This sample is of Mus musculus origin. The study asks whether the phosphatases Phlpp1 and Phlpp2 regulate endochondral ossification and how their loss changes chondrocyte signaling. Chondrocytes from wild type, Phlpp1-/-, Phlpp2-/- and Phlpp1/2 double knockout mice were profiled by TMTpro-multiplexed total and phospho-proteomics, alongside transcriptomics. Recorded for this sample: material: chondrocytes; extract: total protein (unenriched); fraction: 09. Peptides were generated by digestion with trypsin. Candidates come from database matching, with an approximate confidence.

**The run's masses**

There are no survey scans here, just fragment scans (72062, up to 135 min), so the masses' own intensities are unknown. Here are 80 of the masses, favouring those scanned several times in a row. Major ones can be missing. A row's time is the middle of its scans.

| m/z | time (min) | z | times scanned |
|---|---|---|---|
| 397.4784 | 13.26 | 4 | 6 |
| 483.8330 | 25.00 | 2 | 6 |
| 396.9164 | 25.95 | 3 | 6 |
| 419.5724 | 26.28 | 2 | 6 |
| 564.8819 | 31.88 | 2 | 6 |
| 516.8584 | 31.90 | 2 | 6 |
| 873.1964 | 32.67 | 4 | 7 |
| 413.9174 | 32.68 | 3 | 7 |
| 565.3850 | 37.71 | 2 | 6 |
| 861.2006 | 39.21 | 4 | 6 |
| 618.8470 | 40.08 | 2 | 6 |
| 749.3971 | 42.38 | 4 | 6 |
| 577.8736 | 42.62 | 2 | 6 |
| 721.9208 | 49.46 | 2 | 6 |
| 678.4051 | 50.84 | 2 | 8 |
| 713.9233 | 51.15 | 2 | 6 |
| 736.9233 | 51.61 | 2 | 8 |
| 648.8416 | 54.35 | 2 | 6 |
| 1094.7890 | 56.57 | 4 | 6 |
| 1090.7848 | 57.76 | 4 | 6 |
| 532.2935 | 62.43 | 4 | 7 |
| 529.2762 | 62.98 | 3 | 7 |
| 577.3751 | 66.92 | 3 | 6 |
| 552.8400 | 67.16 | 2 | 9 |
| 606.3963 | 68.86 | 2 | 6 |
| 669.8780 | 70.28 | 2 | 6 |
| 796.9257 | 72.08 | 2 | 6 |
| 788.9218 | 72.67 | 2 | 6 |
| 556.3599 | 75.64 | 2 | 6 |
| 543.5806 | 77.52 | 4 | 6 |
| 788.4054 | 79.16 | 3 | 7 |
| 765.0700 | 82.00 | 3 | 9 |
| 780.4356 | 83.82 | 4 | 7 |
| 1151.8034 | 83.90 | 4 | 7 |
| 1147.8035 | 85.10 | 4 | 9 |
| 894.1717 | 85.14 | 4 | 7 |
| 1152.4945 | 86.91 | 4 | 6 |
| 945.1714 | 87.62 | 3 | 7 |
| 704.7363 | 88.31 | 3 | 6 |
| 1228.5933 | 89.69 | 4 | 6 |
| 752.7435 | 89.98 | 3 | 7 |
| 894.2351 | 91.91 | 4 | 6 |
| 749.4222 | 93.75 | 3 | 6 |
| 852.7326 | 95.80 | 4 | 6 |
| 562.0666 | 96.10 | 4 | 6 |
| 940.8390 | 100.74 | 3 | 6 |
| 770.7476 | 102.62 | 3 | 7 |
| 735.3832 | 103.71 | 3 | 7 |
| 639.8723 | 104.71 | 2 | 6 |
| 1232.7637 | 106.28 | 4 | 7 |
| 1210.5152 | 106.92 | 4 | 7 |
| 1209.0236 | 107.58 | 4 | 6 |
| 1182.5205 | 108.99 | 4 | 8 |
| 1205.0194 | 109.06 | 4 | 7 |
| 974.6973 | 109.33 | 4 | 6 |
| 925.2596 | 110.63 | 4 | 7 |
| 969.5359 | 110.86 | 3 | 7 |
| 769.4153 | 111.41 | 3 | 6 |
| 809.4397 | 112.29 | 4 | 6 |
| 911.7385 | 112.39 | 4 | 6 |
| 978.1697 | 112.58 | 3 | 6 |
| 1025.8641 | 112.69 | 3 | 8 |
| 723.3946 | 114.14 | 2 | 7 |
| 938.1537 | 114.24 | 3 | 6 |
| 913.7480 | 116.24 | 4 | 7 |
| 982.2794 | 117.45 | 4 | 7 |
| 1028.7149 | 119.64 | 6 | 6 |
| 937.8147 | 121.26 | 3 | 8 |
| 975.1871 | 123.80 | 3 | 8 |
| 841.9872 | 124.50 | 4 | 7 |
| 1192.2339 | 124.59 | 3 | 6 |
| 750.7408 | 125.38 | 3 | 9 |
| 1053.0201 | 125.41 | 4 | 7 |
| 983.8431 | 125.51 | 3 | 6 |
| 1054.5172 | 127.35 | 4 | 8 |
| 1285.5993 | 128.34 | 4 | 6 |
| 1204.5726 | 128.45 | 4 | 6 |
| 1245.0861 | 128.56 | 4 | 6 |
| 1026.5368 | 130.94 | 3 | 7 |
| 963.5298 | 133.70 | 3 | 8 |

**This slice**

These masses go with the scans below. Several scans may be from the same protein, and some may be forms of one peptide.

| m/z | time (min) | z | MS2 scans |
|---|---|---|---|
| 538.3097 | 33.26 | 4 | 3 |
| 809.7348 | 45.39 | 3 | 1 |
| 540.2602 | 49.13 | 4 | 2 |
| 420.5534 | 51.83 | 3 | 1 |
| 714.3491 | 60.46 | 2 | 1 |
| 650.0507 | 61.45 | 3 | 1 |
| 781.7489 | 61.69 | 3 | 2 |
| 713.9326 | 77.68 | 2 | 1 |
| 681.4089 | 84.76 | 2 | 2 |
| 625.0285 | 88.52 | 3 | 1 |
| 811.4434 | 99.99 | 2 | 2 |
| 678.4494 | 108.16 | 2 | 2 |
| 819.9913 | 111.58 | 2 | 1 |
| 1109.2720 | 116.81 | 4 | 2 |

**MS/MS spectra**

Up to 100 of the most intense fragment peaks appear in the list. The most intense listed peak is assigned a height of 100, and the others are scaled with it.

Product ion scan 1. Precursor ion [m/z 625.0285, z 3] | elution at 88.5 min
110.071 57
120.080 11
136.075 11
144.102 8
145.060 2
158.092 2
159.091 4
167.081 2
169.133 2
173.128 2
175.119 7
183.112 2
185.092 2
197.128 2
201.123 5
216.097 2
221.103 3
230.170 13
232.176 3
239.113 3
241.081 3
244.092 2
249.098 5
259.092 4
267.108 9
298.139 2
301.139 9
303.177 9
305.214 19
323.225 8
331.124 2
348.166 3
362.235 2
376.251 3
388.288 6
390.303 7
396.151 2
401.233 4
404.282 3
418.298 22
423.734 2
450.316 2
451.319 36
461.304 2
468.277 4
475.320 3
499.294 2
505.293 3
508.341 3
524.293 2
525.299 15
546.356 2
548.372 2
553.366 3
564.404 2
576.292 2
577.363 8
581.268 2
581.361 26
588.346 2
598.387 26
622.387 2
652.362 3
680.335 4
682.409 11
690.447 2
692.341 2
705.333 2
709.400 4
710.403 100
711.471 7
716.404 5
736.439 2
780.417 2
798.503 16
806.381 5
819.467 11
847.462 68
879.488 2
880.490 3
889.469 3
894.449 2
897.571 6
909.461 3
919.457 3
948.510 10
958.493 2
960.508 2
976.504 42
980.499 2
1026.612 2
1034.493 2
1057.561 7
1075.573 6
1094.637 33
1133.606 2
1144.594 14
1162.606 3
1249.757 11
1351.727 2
Assignment: [TMTpro]-LYEHEVSLFK[TMTpro]
Confidence: confident, 99%
Other contenders: nothing close
Ion assignments: y1 at 451.319 | y2 at 598.387 | y3 at 711.471 | y4 at 798.503 | y5 at 897.571 | y6 at 1026.612 | b1 at 418.298 | b2 at 581.361 | b3 at 710.403 | b4 at 847.462 | b5 at 976.504 | b6 at 1075.573 | b7 at 1162.606 | y6-NH3^2 at 505.293 | b5-H2O at 958.493 | b6-H2O at 1057.561 | b7-H2O at 1144.594 | a1 at 390.303 | a2 at 553.366 | a3 at 682.409 | a4 at 819.467 | a5 at 948.510 | int(SL-CO) at 173.128 | int(SL-H2O) at 183.112 | int(SL) at 201.123 | int(EH-CO) at 239.113 | int(EH-H2O) at 249.098 | int(EH) at 267.108 | int(EHE) at 396.151 | Imm-H at 110.071 | Imm-F at 120.080 | Imm-Y at 136.075 | tag ion at 305.214

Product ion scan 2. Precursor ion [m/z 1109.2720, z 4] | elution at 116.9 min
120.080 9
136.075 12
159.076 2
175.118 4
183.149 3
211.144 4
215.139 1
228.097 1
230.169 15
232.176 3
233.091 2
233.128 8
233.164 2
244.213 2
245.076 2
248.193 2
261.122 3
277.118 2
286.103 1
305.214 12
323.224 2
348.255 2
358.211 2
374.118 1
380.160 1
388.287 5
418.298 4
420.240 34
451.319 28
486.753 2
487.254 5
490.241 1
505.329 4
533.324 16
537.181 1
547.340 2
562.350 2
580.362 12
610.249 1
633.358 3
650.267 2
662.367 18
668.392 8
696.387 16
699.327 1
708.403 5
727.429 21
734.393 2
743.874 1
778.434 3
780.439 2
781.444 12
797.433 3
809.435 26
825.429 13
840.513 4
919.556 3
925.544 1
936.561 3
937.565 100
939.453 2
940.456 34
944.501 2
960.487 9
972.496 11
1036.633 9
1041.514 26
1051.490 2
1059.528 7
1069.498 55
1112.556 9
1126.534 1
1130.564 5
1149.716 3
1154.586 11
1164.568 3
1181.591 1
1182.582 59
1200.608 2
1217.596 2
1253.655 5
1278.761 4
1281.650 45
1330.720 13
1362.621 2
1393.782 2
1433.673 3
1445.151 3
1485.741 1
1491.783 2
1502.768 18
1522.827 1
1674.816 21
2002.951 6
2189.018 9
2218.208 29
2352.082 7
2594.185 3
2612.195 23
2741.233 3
Assignment: [TMTpro]-LEDFYSASSELFEPYYGEGGVDGDGDITRPENINAFR
Confidence: confident, 99%
Other contenders: nothing close
Ion assignments: y1 at 175.118 | y6 at 734.393 | y8 at 960.487 | y11 at 1330.720 | y13 at 1502.768 | y15 at 1674.816 | y19 at 2002.951 | y21 at 2189.018 | y22 at 2352.082 | y24 at 2612.195 | y25 at 2741.233 | b1 at 418.298 | b2 at 547.340 | b3 at 662.367 | b4 at 809.435 | b5 at 972.496 | b6 at 1059.528 | b7 at 1130.564 | b8 at 1217.596 | b10 at 1433.673 | y4-NH3 at 490.241 | y10-NH3 at 1200.608 | y13-NH3 at 1485.741 | y24-H2O at 2594.185 | y25-NH3^2 at 1362.621 | b6-H2O at 1041.514 | b7-H2O at 1112.556 | a4 at 781.444 | a5 at 944.501 | int(LFEP) at 487.254 | int(PYYGE) at 610.249 | Imm-F at 120.080 | Imm-Y at 136.075 | tag ion at 305.214

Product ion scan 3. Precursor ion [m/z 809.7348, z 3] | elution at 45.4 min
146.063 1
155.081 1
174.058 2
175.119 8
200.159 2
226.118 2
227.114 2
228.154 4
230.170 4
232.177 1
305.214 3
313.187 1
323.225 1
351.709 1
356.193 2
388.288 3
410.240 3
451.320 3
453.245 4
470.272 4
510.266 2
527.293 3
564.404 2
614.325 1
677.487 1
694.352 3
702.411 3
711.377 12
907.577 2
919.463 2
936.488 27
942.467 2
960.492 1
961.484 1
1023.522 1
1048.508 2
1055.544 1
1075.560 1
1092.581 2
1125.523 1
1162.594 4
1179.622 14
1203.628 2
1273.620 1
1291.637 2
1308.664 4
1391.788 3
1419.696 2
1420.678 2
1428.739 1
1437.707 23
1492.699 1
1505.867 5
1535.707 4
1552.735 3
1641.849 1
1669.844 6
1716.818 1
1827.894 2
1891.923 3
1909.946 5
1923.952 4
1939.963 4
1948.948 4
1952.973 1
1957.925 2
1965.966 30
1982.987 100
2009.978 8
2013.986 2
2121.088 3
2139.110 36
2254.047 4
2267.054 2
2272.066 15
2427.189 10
Assignment: [Acetyl]-MDPGK[TMTpro]DEESRPQPSGPPTR
Confidence: confident, 99%
Other contenders: nothing close
Ion assignments: y1 at 175.119 | y4 at 470.272 | y5 at 527.293 | y6 at 614.325 | y7 at 711.377 | y7^2 at 356.193 | y9 at 936.488 | y10 at 1092.581 | y11 at 1179.622 | y12 at 1308.664 | y13 at 1437.707 | y14 at 1552.735 | y17 at 2139.110 | b1 at 174.058 | b12 at 1716.818 | b15 at 1957.925 | y4-NH3 at 453.245 | y5-NH3 at 510.266 | y7-NH3 at 694.352 | y9-NH3 at 919.463 | y10-NH3 at 1075.560 | y11-NH3 at 1162.594 | y12-NH3 at 1291.637 | y13-H2O at 1419.696 | y13-NH3 at 1420.678 | y14-NH3 at 1535.707 | y17-H2O at 2121.088 | a1 at 146.063 | precursor at 2427.189 | int(PG) at 155.081 | int(PQ) at 226.118 | int(DPGK[TMTpro]) at 702.411 | int(PGK[TMTpro]DEE) at 960.492 | tag ion at 305.214

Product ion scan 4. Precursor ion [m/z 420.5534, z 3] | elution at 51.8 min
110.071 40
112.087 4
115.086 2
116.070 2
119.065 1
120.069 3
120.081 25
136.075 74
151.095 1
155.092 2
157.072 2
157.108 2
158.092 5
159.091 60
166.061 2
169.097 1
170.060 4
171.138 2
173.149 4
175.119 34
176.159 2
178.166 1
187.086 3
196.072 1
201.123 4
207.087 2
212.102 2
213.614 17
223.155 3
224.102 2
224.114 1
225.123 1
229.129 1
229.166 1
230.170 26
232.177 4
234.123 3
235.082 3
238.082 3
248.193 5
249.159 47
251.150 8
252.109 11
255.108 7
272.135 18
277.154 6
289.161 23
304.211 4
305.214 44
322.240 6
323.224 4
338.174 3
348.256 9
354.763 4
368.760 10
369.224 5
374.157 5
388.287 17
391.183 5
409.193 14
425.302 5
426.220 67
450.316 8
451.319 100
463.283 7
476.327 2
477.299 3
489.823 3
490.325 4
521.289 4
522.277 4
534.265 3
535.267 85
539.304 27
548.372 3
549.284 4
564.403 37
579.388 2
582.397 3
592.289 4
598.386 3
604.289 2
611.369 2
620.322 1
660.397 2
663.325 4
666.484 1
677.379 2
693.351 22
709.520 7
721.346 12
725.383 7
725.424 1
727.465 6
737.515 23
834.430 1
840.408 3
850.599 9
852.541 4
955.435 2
Assignment: [TMTpro]-DDWLHNR
Confidence: confident, 99%
Other contenders: nothing close
Ion assignments: y1 at 175.119 | y2 at 289.161 | y3 at 426.220 | y3^2 at 213.614 | y4 at 539.304 | y5 at 725.383 | y6 at 840.408 | b2 at 535.267 | b3 at 721.346 | b4 at 834.430 | y1-H2O at 157.108 | y1-NH3 at 158.092 | y2-NH3 at 272.135 | y3-NH3 at 409.193 | y4-H2O at 521.289 | y4-NH3 at 522.277 | b6-H2O^2 at 534.265 | a3 at 693.351 | int(LH-CO) at 223.155 | int(HN-CO) at 224.114 | int(LH) at 251.150 | int(HN) at 252.109 | Imm-H at 110.071 | Imm-R-NH3 at 112.087 | Imm-W at 159.091 | tag ion at 305.214

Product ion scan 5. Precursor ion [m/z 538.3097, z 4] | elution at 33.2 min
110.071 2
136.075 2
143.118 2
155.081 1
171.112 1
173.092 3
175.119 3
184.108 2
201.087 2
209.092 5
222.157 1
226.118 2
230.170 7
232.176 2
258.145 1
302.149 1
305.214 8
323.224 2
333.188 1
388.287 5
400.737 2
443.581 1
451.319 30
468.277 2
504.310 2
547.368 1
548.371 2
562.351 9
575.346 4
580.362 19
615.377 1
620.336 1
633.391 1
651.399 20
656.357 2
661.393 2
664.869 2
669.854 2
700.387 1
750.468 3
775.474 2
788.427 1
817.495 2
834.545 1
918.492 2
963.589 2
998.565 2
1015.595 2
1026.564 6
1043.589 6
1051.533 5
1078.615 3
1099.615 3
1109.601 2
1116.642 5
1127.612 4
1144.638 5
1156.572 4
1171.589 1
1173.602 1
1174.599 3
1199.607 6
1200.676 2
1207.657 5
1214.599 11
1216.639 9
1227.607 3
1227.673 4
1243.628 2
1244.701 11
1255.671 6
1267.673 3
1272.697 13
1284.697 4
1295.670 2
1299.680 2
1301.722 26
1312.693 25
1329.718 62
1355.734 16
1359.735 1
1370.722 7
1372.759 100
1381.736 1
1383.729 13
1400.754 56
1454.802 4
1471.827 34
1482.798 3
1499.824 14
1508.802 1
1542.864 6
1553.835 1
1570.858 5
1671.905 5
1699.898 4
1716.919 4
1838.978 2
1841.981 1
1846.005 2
Assignment: [TMTpro]-RAERPETQGAVAEK[TMTpro]
Confidence: confident, 99%
Other contenders: nothing close
Ion assignments: y1 at 451.319 | y2 at 580.362 | y3 at 651.399 | y4 at 750.468 | b3 at 661.393 | b4 at 817.495 | b6 at 1043.589 | b7 at 1144.638 | b8 at 1272.697 | b9 at 1329.718 | b10 at 1400.754 | b11 at 1499.824 | b12 at 1570.858 | b13 at 1699.898 | y2-H2O at 562.351 | y3-H2O at 633.391 | y11-H2O at 1471.827 | y13-H2O at 1671.905 | b4-NH3^2 at 400.737 | b6-NH3 at 1026.564 | b7-NH3 at 1127.612 | b8-NH3 at 1255.671 | b9-NH3 at 1312.693 | b9-H2O^2 at 656.357 | b10-NH3 at 1383.729 | b11-NH3 at 1482.798 | b12-NH3 at 1553.835 | a6 at 1015.595 | a7 at 1116.642 | a8 at 1244.701 | a9 at 1301.722 | a10 at 1372.759 | a12 at 1542.864 | int(AV-CO) at 143.118 | int(AV) at 171.112 | int(AE-CO) at 173.092 | int(AE) at 201.087 | tag ion at 305.214

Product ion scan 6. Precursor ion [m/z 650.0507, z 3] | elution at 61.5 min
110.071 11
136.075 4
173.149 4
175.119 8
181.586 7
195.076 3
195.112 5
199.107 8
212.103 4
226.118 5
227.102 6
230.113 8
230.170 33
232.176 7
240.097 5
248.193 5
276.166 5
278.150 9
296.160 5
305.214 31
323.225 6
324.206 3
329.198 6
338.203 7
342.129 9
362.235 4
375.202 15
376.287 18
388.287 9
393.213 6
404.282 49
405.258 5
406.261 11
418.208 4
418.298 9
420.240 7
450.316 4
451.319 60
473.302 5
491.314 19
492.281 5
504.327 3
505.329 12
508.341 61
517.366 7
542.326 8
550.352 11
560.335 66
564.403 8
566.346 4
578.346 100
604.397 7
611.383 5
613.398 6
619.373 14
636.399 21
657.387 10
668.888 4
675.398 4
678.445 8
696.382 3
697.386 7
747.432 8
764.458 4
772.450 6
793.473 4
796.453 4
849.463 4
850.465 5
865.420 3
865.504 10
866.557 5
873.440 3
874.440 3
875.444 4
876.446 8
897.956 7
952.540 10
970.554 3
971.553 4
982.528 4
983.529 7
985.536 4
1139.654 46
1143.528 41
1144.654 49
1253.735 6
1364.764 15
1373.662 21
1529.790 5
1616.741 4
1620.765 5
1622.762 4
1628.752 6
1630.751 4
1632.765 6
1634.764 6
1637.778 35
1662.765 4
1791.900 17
Assignment: [TMTpro]-VSSPPPTITQQGK[TMTpro]
Confidence: confident, 99%
Other contenders: nothing close
Ion assignments: y1 at 451.319 | y2 at 508.341 | y3 at 636.399 | y4 at 764.458 | y5 at 865.504 | b1 at 404.282 | b2 at 491.314 | b3 at 578.346 | b4 at 675.398 | b5 at 772.450 | b7 at 970.554 | y3-NH3 at 619.373 | y4-NH3 at 747.432 | b2-H2O at 473.302 | b3-H2O at 560.335 | b4-H2O at 657.387 | b7-H2O at 952.540 | a1 at 376.287 | a3 at 550.352 | int(PP) at 195.112 | int(PT) at 199.107 | int(TQ-H2O) at 212.103 | int(TQ) at 230.113 | int(PPT-H2O) at 278.150 | int(PPT) at 296.160 | int(PPPT) at 393.213 | tag ion at 305.214 | b7+i at 971.553
Probably co-isolated: [TMTpro]-K[TMTpro]EASDPQPEDVDGGLK[TMTpro] (4+), giving y2 at 564.403 | y4 at 678.445 | y5 at 793.473 | b2 at 866.557 | b5 at 1139.654 | b7 at 1364.764

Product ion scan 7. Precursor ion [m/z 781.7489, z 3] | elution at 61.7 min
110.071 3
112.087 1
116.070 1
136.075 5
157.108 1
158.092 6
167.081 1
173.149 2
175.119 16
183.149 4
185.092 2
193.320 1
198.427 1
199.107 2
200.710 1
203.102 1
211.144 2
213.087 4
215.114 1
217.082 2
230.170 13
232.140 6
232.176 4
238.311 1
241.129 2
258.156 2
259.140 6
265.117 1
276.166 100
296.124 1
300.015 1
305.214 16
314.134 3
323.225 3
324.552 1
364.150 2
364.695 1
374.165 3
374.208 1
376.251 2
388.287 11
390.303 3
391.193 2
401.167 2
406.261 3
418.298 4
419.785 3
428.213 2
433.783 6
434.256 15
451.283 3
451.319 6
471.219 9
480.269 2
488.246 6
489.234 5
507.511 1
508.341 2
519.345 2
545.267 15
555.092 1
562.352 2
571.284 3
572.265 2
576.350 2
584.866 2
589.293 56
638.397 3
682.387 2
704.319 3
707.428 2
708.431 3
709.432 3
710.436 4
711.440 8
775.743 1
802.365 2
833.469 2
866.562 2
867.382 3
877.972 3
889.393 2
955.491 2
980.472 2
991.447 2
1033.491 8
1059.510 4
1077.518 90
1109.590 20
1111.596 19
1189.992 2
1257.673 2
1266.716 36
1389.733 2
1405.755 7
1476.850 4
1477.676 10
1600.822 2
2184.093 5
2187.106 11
Assignment: [TMTpro]-EK[TMTpro]PSTDPLYDTPDTR
Confidence: confident, 99%
Other contenders: nothing close
Ion assignments: y1 at 175.119 | y2 at 276.166 | y3 at 391.193 | y4 at 488.246 | y5 at 589.293 | y6 at 704.319 | y7 at 867.382 | y8 at 980.472 | y9 at 1077.518 | y13 at 1477.676 | y14^2 at 955.491 | b1 at 434.256 | b2 at 866.562 | b2^2 at 433.783 | b5^2 at 576.350 | b6 at 1266.716 | b7^2 at 682.387 | b8 at 1476.850 | b10^2 at 877.972 | y1-H2O at 157.108 | y1-NH3 at 158.092 | y2-H2O at 258.156 | y2-NH3 at 259.140 | y3-NH3 at 374.165 | y4-NH3 at 471.219 | y5-H2O at 571.284 | y5-NH3 at 572.265 | y9-H2O at 1059.510 | a1 at 406.261 | precursor-H2O^3 at 775.743 | int(PS-H2O) at 167.081 | int(PL-CO) at 183.149 | int(PS) at 185.092 | int(TP) at 199.107 | int(PL) at 211.144 | int(DP) at 213.087 | int(TD) at 217.082 | int(TDP-H2O) at 296.124 | int(TDP) at 314.134 | int(PLY) at 374.208 | int(PSTD) at 401.167 | int(DPLY) at 489.234 | Imm-R-NH3 at 112.087 | Imm-Y at 136.075 | tag ion at 305.214

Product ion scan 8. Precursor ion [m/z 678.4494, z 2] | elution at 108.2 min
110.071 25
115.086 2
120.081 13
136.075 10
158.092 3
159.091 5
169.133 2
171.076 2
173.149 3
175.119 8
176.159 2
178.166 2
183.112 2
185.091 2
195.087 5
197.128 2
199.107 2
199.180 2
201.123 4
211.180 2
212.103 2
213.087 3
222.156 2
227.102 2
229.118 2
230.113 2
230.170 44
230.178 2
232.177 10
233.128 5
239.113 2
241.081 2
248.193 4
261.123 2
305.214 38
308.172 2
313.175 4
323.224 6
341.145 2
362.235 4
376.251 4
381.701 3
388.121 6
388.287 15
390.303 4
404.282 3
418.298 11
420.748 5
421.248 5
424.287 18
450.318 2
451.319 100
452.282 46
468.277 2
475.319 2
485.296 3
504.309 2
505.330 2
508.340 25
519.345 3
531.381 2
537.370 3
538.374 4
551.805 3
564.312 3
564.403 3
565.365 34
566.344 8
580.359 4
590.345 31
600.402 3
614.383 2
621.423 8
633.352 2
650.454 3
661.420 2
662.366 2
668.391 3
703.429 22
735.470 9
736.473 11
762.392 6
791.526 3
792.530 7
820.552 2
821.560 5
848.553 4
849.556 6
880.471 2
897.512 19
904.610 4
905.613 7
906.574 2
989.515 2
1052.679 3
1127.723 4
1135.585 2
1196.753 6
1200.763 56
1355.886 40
Assignment: [TMTpro]-FLLGLGK[TMTpro]
Confidence: fairly confident, 85%
Other contenders: nothing close
Ion assignments: y1 at 451.319 | y2 at 508.340 | y3 at 621.423 | y5 at 791.526 | y6 at 904.610 | b1 at 452.282 | b2 at 565.365 | b4 at 735.470 | b5 at 848.553 | y4-NH3 at 661.420 | a1 at 424.287 | a2 at 537.370 | a3 at 650.454 | precursor at 1355.886 | Imm-F at 120.081 | tag ion at 305.214

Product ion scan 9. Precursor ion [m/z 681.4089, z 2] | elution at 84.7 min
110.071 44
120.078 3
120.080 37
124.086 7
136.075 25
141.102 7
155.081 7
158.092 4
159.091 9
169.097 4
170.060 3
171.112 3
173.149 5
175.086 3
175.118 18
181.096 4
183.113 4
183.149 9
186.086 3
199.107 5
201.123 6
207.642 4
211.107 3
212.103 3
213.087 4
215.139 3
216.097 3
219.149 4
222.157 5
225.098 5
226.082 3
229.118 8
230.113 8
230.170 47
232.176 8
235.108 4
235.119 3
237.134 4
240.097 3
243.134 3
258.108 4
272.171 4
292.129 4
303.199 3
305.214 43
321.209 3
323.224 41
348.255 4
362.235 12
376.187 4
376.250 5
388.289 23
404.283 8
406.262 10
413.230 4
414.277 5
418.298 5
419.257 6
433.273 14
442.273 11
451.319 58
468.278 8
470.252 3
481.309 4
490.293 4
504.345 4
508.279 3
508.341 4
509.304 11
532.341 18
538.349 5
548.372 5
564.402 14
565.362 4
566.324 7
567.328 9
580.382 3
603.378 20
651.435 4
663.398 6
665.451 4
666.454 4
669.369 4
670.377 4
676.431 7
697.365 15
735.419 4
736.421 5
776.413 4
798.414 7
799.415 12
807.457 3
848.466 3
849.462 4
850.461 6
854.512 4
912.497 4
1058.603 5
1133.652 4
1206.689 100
Assignment: [TMTpro]-GFGMTLK[TMTpro]
Confidence: confident, 98%
Other contenders: nothing close
Ion assignments: y1 at 451.319 | y2 at 564.402 | y3 at 665.451 | b1 at 362.235 | b2 at 509.304 | b3 at 566.324 | b4 at 697.365 | b5 at 798.414 | a2 at 481.309 | a4 at 669.369 | Imm-F at 120.080 | tag ion at 305.214

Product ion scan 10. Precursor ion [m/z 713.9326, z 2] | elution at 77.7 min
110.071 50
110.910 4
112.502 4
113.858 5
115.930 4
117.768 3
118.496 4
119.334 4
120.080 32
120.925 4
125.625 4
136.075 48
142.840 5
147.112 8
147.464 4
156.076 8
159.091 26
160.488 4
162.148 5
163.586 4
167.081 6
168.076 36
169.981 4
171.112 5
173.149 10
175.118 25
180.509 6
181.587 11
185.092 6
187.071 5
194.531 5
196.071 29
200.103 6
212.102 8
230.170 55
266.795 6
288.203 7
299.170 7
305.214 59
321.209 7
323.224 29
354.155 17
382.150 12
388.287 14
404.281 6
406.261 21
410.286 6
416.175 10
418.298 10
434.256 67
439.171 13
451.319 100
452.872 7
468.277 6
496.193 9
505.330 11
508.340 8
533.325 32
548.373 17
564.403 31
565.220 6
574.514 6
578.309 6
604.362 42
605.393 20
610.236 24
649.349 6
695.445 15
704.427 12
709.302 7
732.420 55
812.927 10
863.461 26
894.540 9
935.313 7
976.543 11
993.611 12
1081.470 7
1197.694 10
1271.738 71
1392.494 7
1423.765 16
Assignment: [TMTpro]-EVAQMLK[TMTpro]
Confidence: confident, 99%
Other contenders: nothing close
Ion assignments: y1 at 451.319 | y2 at 564.403 | y3 at 695.445 | y5 at 894.540 | y6 at 993.611 | b1 at 434.256 | b2 at 533.325 | b3 at 604.362 | b4 at 732.420 | b5 at 863.461 | b6 at 976.543 | a1 at 406.261 | a2 at 505.330 | a4 at 704.427 | int(VAQ) at 299.170 | tag ion at 305.214

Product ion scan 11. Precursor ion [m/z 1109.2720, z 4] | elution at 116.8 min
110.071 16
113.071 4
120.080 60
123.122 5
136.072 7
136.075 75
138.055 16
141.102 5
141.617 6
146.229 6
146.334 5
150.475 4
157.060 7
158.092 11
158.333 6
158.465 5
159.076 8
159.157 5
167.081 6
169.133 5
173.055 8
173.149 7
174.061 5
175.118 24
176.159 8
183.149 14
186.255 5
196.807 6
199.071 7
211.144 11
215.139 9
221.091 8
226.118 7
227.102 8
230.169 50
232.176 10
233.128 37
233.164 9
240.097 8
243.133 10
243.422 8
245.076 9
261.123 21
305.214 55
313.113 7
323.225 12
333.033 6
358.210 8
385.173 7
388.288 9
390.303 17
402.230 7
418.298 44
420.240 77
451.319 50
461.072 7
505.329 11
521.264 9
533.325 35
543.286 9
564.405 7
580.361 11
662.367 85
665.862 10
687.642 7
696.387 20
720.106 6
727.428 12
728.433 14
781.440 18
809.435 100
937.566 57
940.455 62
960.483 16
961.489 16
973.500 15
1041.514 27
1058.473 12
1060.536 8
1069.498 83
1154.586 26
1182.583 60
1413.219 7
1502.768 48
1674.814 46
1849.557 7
Same precursor as scan 2 and at about the same time. The peaks in common include scan 2's b1, b3, b4, y1, y8, y13 and y15.
Assignment: [TMTpro]-LEDFYSASSELFEPYYGEGGVDGDGDITRPENINAFR
Confidence: tentative, 60%
Other contenders: nothing close
Ion assignments: y1 at 175.118 | y8 at 960.483 | y11^2 at 665.862 | y13 at 1502.768 | y15 at 1674.814 | b1 at 418.298 | b3 at 662.367 | b4 at 809.435 | y1-NH3 at 158.092 | b6-H2O at 1041.514 | a1 at 390.303 | a4 at 781.440 | Imm-F at 120.080 | Imm-Y at 136.075 | tag ion at 305.214 | y8+i at 961.489

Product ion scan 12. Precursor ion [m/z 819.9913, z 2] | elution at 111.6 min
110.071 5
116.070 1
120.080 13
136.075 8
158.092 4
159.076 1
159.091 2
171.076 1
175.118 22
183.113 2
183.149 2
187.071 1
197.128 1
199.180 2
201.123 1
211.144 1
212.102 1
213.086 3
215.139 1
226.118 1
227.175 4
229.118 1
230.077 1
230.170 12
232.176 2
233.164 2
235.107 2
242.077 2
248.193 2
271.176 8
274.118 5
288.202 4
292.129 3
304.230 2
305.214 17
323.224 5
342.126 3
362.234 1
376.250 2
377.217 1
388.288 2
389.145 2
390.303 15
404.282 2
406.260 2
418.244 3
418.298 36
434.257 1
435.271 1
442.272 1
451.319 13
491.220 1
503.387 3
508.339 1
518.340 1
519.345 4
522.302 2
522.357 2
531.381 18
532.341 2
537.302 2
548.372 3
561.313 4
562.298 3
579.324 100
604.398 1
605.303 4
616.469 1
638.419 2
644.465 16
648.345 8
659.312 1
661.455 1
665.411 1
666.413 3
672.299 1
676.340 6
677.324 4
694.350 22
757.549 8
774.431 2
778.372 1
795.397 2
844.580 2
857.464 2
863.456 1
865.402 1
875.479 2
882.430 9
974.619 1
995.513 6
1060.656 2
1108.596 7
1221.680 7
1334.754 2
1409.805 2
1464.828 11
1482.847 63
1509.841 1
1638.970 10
Assignment: [TMTpro]-LILISTN[Deamidated]GSFIR
Confidence: confident, 99%
Other contenders: nothing close
Ion assignments: y1 at 175.118 | y2 at 288.202 | y3 at 435.271 | y4 at 522.302 | y5 at 579.324 | y6 at 694.350 | y7 at 795.397 | y8 at 882.430 | y9 at 995.513 | y10 at 1108.596 | y11 at 1221.680 | b1 at 418.298 | b2 at 531.381 | b3 at 644.465 | b4 at 757.549 | b5 at 844.580 | b7 at 1060.656 | y1-NH3 at 158.092 | y2-NH3 at 271.176 | y3-NH3 at 418.244 | y5-H2O at 561.313 | y5-NH3 at 562.298 | y6-H2O at 676.340 | y6-NH3 at 677.324 | y7-NH3 at 778.372 | y8-NH3 at 865.402 | b10-NH3 at 1334.754 | a1 at 390.303 | a2 at 503.387 | a3 at 616.469 | precursor at 1638.970 | int(IS-H2O) at 183.113 | int(IL-CO) at 199.180 | int(IS) at 201.123 | int(IL) at 227.175 | int(SF) at 235.107 | int(GSF-H2O) at 274.118 | int(GSF) at 292.129 | Imm-F at 120.080 | tag ion at 305.214

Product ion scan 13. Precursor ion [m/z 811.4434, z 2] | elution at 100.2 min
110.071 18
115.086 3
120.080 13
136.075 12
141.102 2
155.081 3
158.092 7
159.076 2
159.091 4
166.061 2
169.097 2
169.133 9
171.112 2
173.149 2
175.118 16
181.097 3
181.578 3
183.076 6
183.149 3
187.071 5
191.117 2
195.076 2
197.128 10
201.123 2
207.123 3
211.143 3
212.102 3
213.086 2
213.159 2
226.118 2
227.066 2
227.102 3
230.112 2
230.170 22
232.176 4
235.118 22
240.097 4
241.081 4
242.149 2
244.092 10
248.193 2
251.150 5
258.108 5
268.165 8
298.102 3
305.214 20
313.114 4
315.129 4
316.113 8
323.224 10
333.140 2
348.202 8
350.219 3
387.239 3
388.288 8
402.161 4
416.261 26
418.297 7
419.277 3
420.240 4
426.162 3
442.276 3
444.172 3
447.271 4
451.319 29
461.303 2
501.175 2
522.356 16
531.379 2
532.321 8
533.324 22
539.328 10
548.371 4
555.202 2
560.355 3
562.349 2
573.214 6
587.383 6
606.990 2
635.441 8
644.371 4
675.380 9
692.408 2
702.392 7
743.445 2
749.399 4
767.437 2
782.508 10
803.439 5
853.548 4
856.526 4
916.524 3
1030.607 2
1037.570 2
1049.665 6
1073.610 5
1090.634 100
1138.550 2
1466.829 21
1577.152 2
Assignment: [Acetyl]-SADQEPVAFLAK[TMTpro]
Confidence: confident, 99%
Other contenders: nothing close
Ion assignments: y1 at 451.319 | y2 at 522.356 | y3 at 635.441 | y4 at 782.508 | y5 at 853.548 | y7 at 1049.665 | b3 at 316.113 | b4 at 444.172 | b5 at 573.214 | y10-H2O^2 at 702.392 | b2-H2O at 183.076 | b3-H2O at 298.102 | b4-H2O at 426.162 | b5-H2O at 555.202 | Imm-F at 120.080 | tag ion at 305.214
Probably co-isolated: [TMTpro]-LDPHLVLDQLR (2+), giving y1 at 175.118 | y3 at 416.261 | b2 at 533.324 | y5 at 644.371 | b4 at 767.437 | y7 at 856.526 | y9 at 1090.634

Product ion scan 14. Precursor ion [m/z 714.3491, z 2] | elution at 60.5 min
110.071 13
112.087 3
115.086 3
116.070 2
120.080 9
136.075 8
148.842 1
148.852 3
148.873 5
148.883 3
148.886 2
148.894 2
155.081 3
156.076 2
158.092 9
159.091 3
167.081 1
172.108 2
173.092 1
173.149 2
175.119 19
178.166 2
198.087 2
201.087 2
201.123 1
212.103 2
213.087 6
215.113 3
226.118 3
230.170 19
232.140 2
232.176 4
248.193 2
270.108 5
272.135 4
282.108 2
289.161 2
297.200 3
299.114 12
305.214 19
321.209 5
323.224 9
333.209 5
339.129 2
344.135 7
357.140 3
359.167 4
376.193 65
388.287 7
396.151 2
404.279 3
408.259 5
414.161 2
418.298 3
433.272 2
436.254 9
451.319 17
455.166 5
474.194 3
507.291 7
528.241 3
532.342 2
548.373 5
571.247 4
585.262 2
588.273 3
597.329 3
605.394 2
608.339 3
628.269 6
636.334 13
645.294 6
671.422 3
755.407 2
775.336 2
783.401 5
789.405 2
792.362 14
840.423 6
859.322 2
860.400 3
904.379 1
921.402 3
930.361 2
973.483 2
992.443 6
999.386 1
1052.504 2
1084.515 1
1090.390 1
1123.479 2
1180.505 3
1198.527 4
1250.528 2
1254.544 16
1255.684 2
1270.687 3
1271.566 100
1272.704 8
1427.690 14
Assignment: [TMTpro]-MAEFGPDSGGR
Confidence: confident, 99%
Other contenders: nothing close
Ion assignments: y1 at 175.119 | y2 at 232.140 | y3 at 289.161 | y4 at 376.193 | y6 at 588.273 | y7 at 645.294 | y8 at 792.362 | y9 at 921.402 | y10 at 992.443 | b1 at 436.254 | b2 at 507.291 | b3 at 636.334 | b4 at 783.401 | b5 at 840.423 | b7 at 1052.504 | y1-NH3 at 158.092 | y2-NH3 at 215.113 | y3-NH3 at 272.135 | y4-NH3 at 359.167 | y5-NH3 at 474.194 | y6-NH3 at 571.247 | y7-NH3 at 628.269 | y8-NH3 at 775.336 | y9-NH3 at 904.379 | a1 at 408.259 | a3 at 608.339 | a4 at 755.407 | precursor at 1427.690 | int(GPD) at 270.108 | int(GPDS) at 357.140 | int(PDSGG) at 414.161 | Imm-R-NH3 at 112.087 | Imm-F at 120.080 | tag ion at 305.214

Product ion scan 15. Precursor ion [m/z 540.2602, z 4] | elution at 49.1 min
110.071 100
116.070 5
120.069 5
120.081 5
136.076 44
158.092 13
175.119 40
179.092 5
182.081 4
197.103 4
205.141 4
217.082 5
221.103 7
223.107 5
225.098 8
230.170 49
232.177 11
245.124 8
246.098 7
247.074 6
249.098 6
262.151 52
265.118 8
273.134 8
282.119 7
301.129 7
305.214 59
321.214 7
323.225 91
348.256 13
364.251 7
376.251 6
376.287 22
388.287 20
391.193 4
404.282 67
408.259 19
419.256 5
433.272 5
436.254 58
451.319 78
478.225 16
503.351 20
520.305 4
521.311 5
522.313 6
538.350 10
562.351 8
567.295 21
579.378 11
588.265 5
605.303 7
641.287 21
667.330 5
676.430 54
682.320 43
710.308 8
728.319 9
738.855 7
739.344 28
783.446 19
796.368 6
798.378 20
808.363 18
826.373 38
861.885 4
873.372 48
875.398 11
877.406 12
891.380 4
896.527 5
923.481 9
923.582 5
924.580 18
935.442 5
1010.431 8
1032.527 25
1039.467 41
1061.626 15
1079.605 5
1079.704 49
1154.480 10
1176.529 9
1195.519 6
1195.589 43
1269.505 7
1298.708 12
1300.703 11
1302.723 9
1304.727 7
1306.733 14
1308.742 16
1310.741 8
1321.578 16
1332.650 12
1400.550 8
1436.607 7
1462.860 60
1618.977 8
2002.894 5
Assignment: no reliable match

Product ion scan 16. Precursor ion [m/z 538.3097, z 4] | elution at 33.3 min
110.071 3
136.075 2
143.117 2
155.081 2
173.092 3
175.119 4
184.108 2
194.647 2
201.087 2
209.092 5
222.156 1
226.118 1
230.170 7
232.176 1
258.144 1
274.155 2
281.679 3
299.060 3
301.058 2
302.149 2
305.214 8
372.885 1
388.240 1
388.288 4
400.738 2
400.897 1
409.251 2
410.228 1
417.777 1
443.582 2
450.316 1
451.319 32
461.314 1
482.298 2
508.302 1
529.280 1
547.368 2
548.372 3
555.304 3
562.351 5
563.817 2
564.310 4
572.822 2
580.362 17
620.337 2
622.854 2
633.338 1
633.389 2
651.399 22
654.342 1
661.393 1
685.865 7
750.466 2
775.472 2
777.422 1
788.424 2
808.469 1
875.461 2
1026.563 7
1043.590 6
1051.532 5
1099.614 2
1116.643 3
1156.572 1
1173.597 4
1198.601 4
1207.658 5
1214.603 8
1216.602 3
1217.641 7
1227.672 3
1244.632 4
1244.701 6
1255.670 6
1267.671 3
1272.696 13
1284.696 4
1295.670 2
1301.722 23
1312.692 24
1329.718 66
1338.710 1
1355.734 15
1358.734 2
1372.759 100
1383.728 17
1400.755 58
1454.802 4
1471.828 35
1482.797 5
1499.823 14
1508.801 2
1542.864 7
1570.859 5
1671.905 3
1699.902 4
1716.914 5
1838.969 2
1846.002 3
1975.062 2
The same precursor as scan 5 and at about the same time. Shared peaks include scan 5's b10, b11, b12, b13, y1, y2, y3 and y4.
Assignment: [TMTpro]-RAERPETQGAVAEK[TMTpro]
Confidence: confident, 99%
Other contenders: nothing close
Ion assignments: y1 at 451.319 | y2 at 580.362 | y3 at 651.399 | y4 at 750.466 | b1 at 461.314 | b3 at 661.393 | b4^2 at 409.251 | b6 at 1043.590 | b7^2 at 572.822 | b8 at 1272.696 | b9 at 1329.718 | b10 at 1400.755 | b11 at 1499.823 | b12 at 1570.859 | b13 at 1699.902 | y2-H2O at 562.351 | y2-H2O^2 at 281.679 | y3-H2O at 633.389 | y11-H2O at 1471.828 | y13-H2O at 1671.905 | b4-NH3^2 at 400.738 | b6-NH3 at 1026.563 | b7-H2O^2 at 563.817 | b7-NH3^2 at 564.310 | b8-NH3 at 1255.670 | b9-NH3 at 1312.692 | b10-NH3 at 1383.728 | b11-NH3 at 1482.797 | b12-NH3^2 at 777.422 | a8 at 1244.701 | a9 at 1301.722 | a10 at 1372.759 | a12 at 1542.864 | int(AE-CO) at 173.092 | int(AE) at 201.087 | tag ion at 305.214

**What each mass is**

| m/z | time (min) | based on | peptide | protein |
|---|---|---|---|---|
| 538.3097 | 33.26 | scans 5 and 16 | [TMTpro]-RAERPETQGAVAEK[TMTpro] | Rin1 |
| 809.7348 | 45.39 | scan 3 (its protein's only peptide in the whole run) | [Acetyl]-MDPGK[TMTpro]DEESRPQPSGPPTR | Ercc1 (rests on one peptide) |
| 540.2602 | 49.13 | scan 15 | unlabelled | - |
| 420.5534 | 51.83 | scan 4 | [TMTpro]-DDWLHNR | Cebpz |
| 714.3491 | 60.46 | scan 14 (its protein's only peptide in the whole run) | [TMTpro]-MAEFGPDSGGR | Yeats4 (rests on one peptide) |
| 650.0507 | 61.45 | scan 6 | [TMTpro]-VSSPPPTITQQGK[TMTpro] | Tns1 |
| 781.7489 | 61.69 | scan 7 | [TMTpro]-EK[TMTpro]PSTDPLYDTPDTR | Rin1 |
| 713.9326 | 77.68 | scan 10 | [TMTpro]-EVAQMLK[TMTpro] | Tns1 |
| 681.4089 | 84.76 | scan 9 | [TMTpro]-GFGMTLK[TMTpro] | Cmtr1 |
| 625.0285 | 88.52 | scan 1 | [TMTpro]-LYEHEVSLFK[TMTpro] | Cebpz |
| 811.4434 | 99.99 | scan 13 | [Acetyl]-SADQEPVAFLAK[TMTpro] | Cebpz |
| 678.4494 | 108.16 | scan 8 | [TMTpro]-FLLGLGK[TMTpro] | Cmtr1 |
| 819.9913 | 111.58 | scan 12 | [TMTpro]-LILISTN[Deamidated]GSFIR | Wdr82 |
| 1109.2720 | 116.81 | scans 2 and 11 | [TMTpro]-LEDFYSASSELFEPYYGEGGVDGDGDITRPENINAFR | Cmtr1 |

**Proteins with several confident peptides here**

- Scans 1, 4 and 13: 3 peptides of CCAAT/enhancer-binding protein zeta (Cebpz, P53569). These scans cover residues 2-13, 212-221 and 1019-1025 of its 1052 residues.
- Scans 2, 8 and 9: 3 peptides of Cap-specific mRNA (nucleoside-2'-O-)-methyltransferase 1 (Cmtr1, Q9DBC3). These scans cover residues 296-302, 309-345 and 601-607 of its 837 residues. Scan 11 may belong here too.
- Scans 5, 7 and 16: 2 peptides of Ras and Rab interactor 1 (Rin1, Q921Q7). These scans cover residues 27-41 and 692-705 of its 763 residues.
- Scans 6 and 10: 2 peptides of Tensin-1 (Tns1, E9Q0S6). These scans cover residues 213-219 and 1656-1668 of its 1888 residues.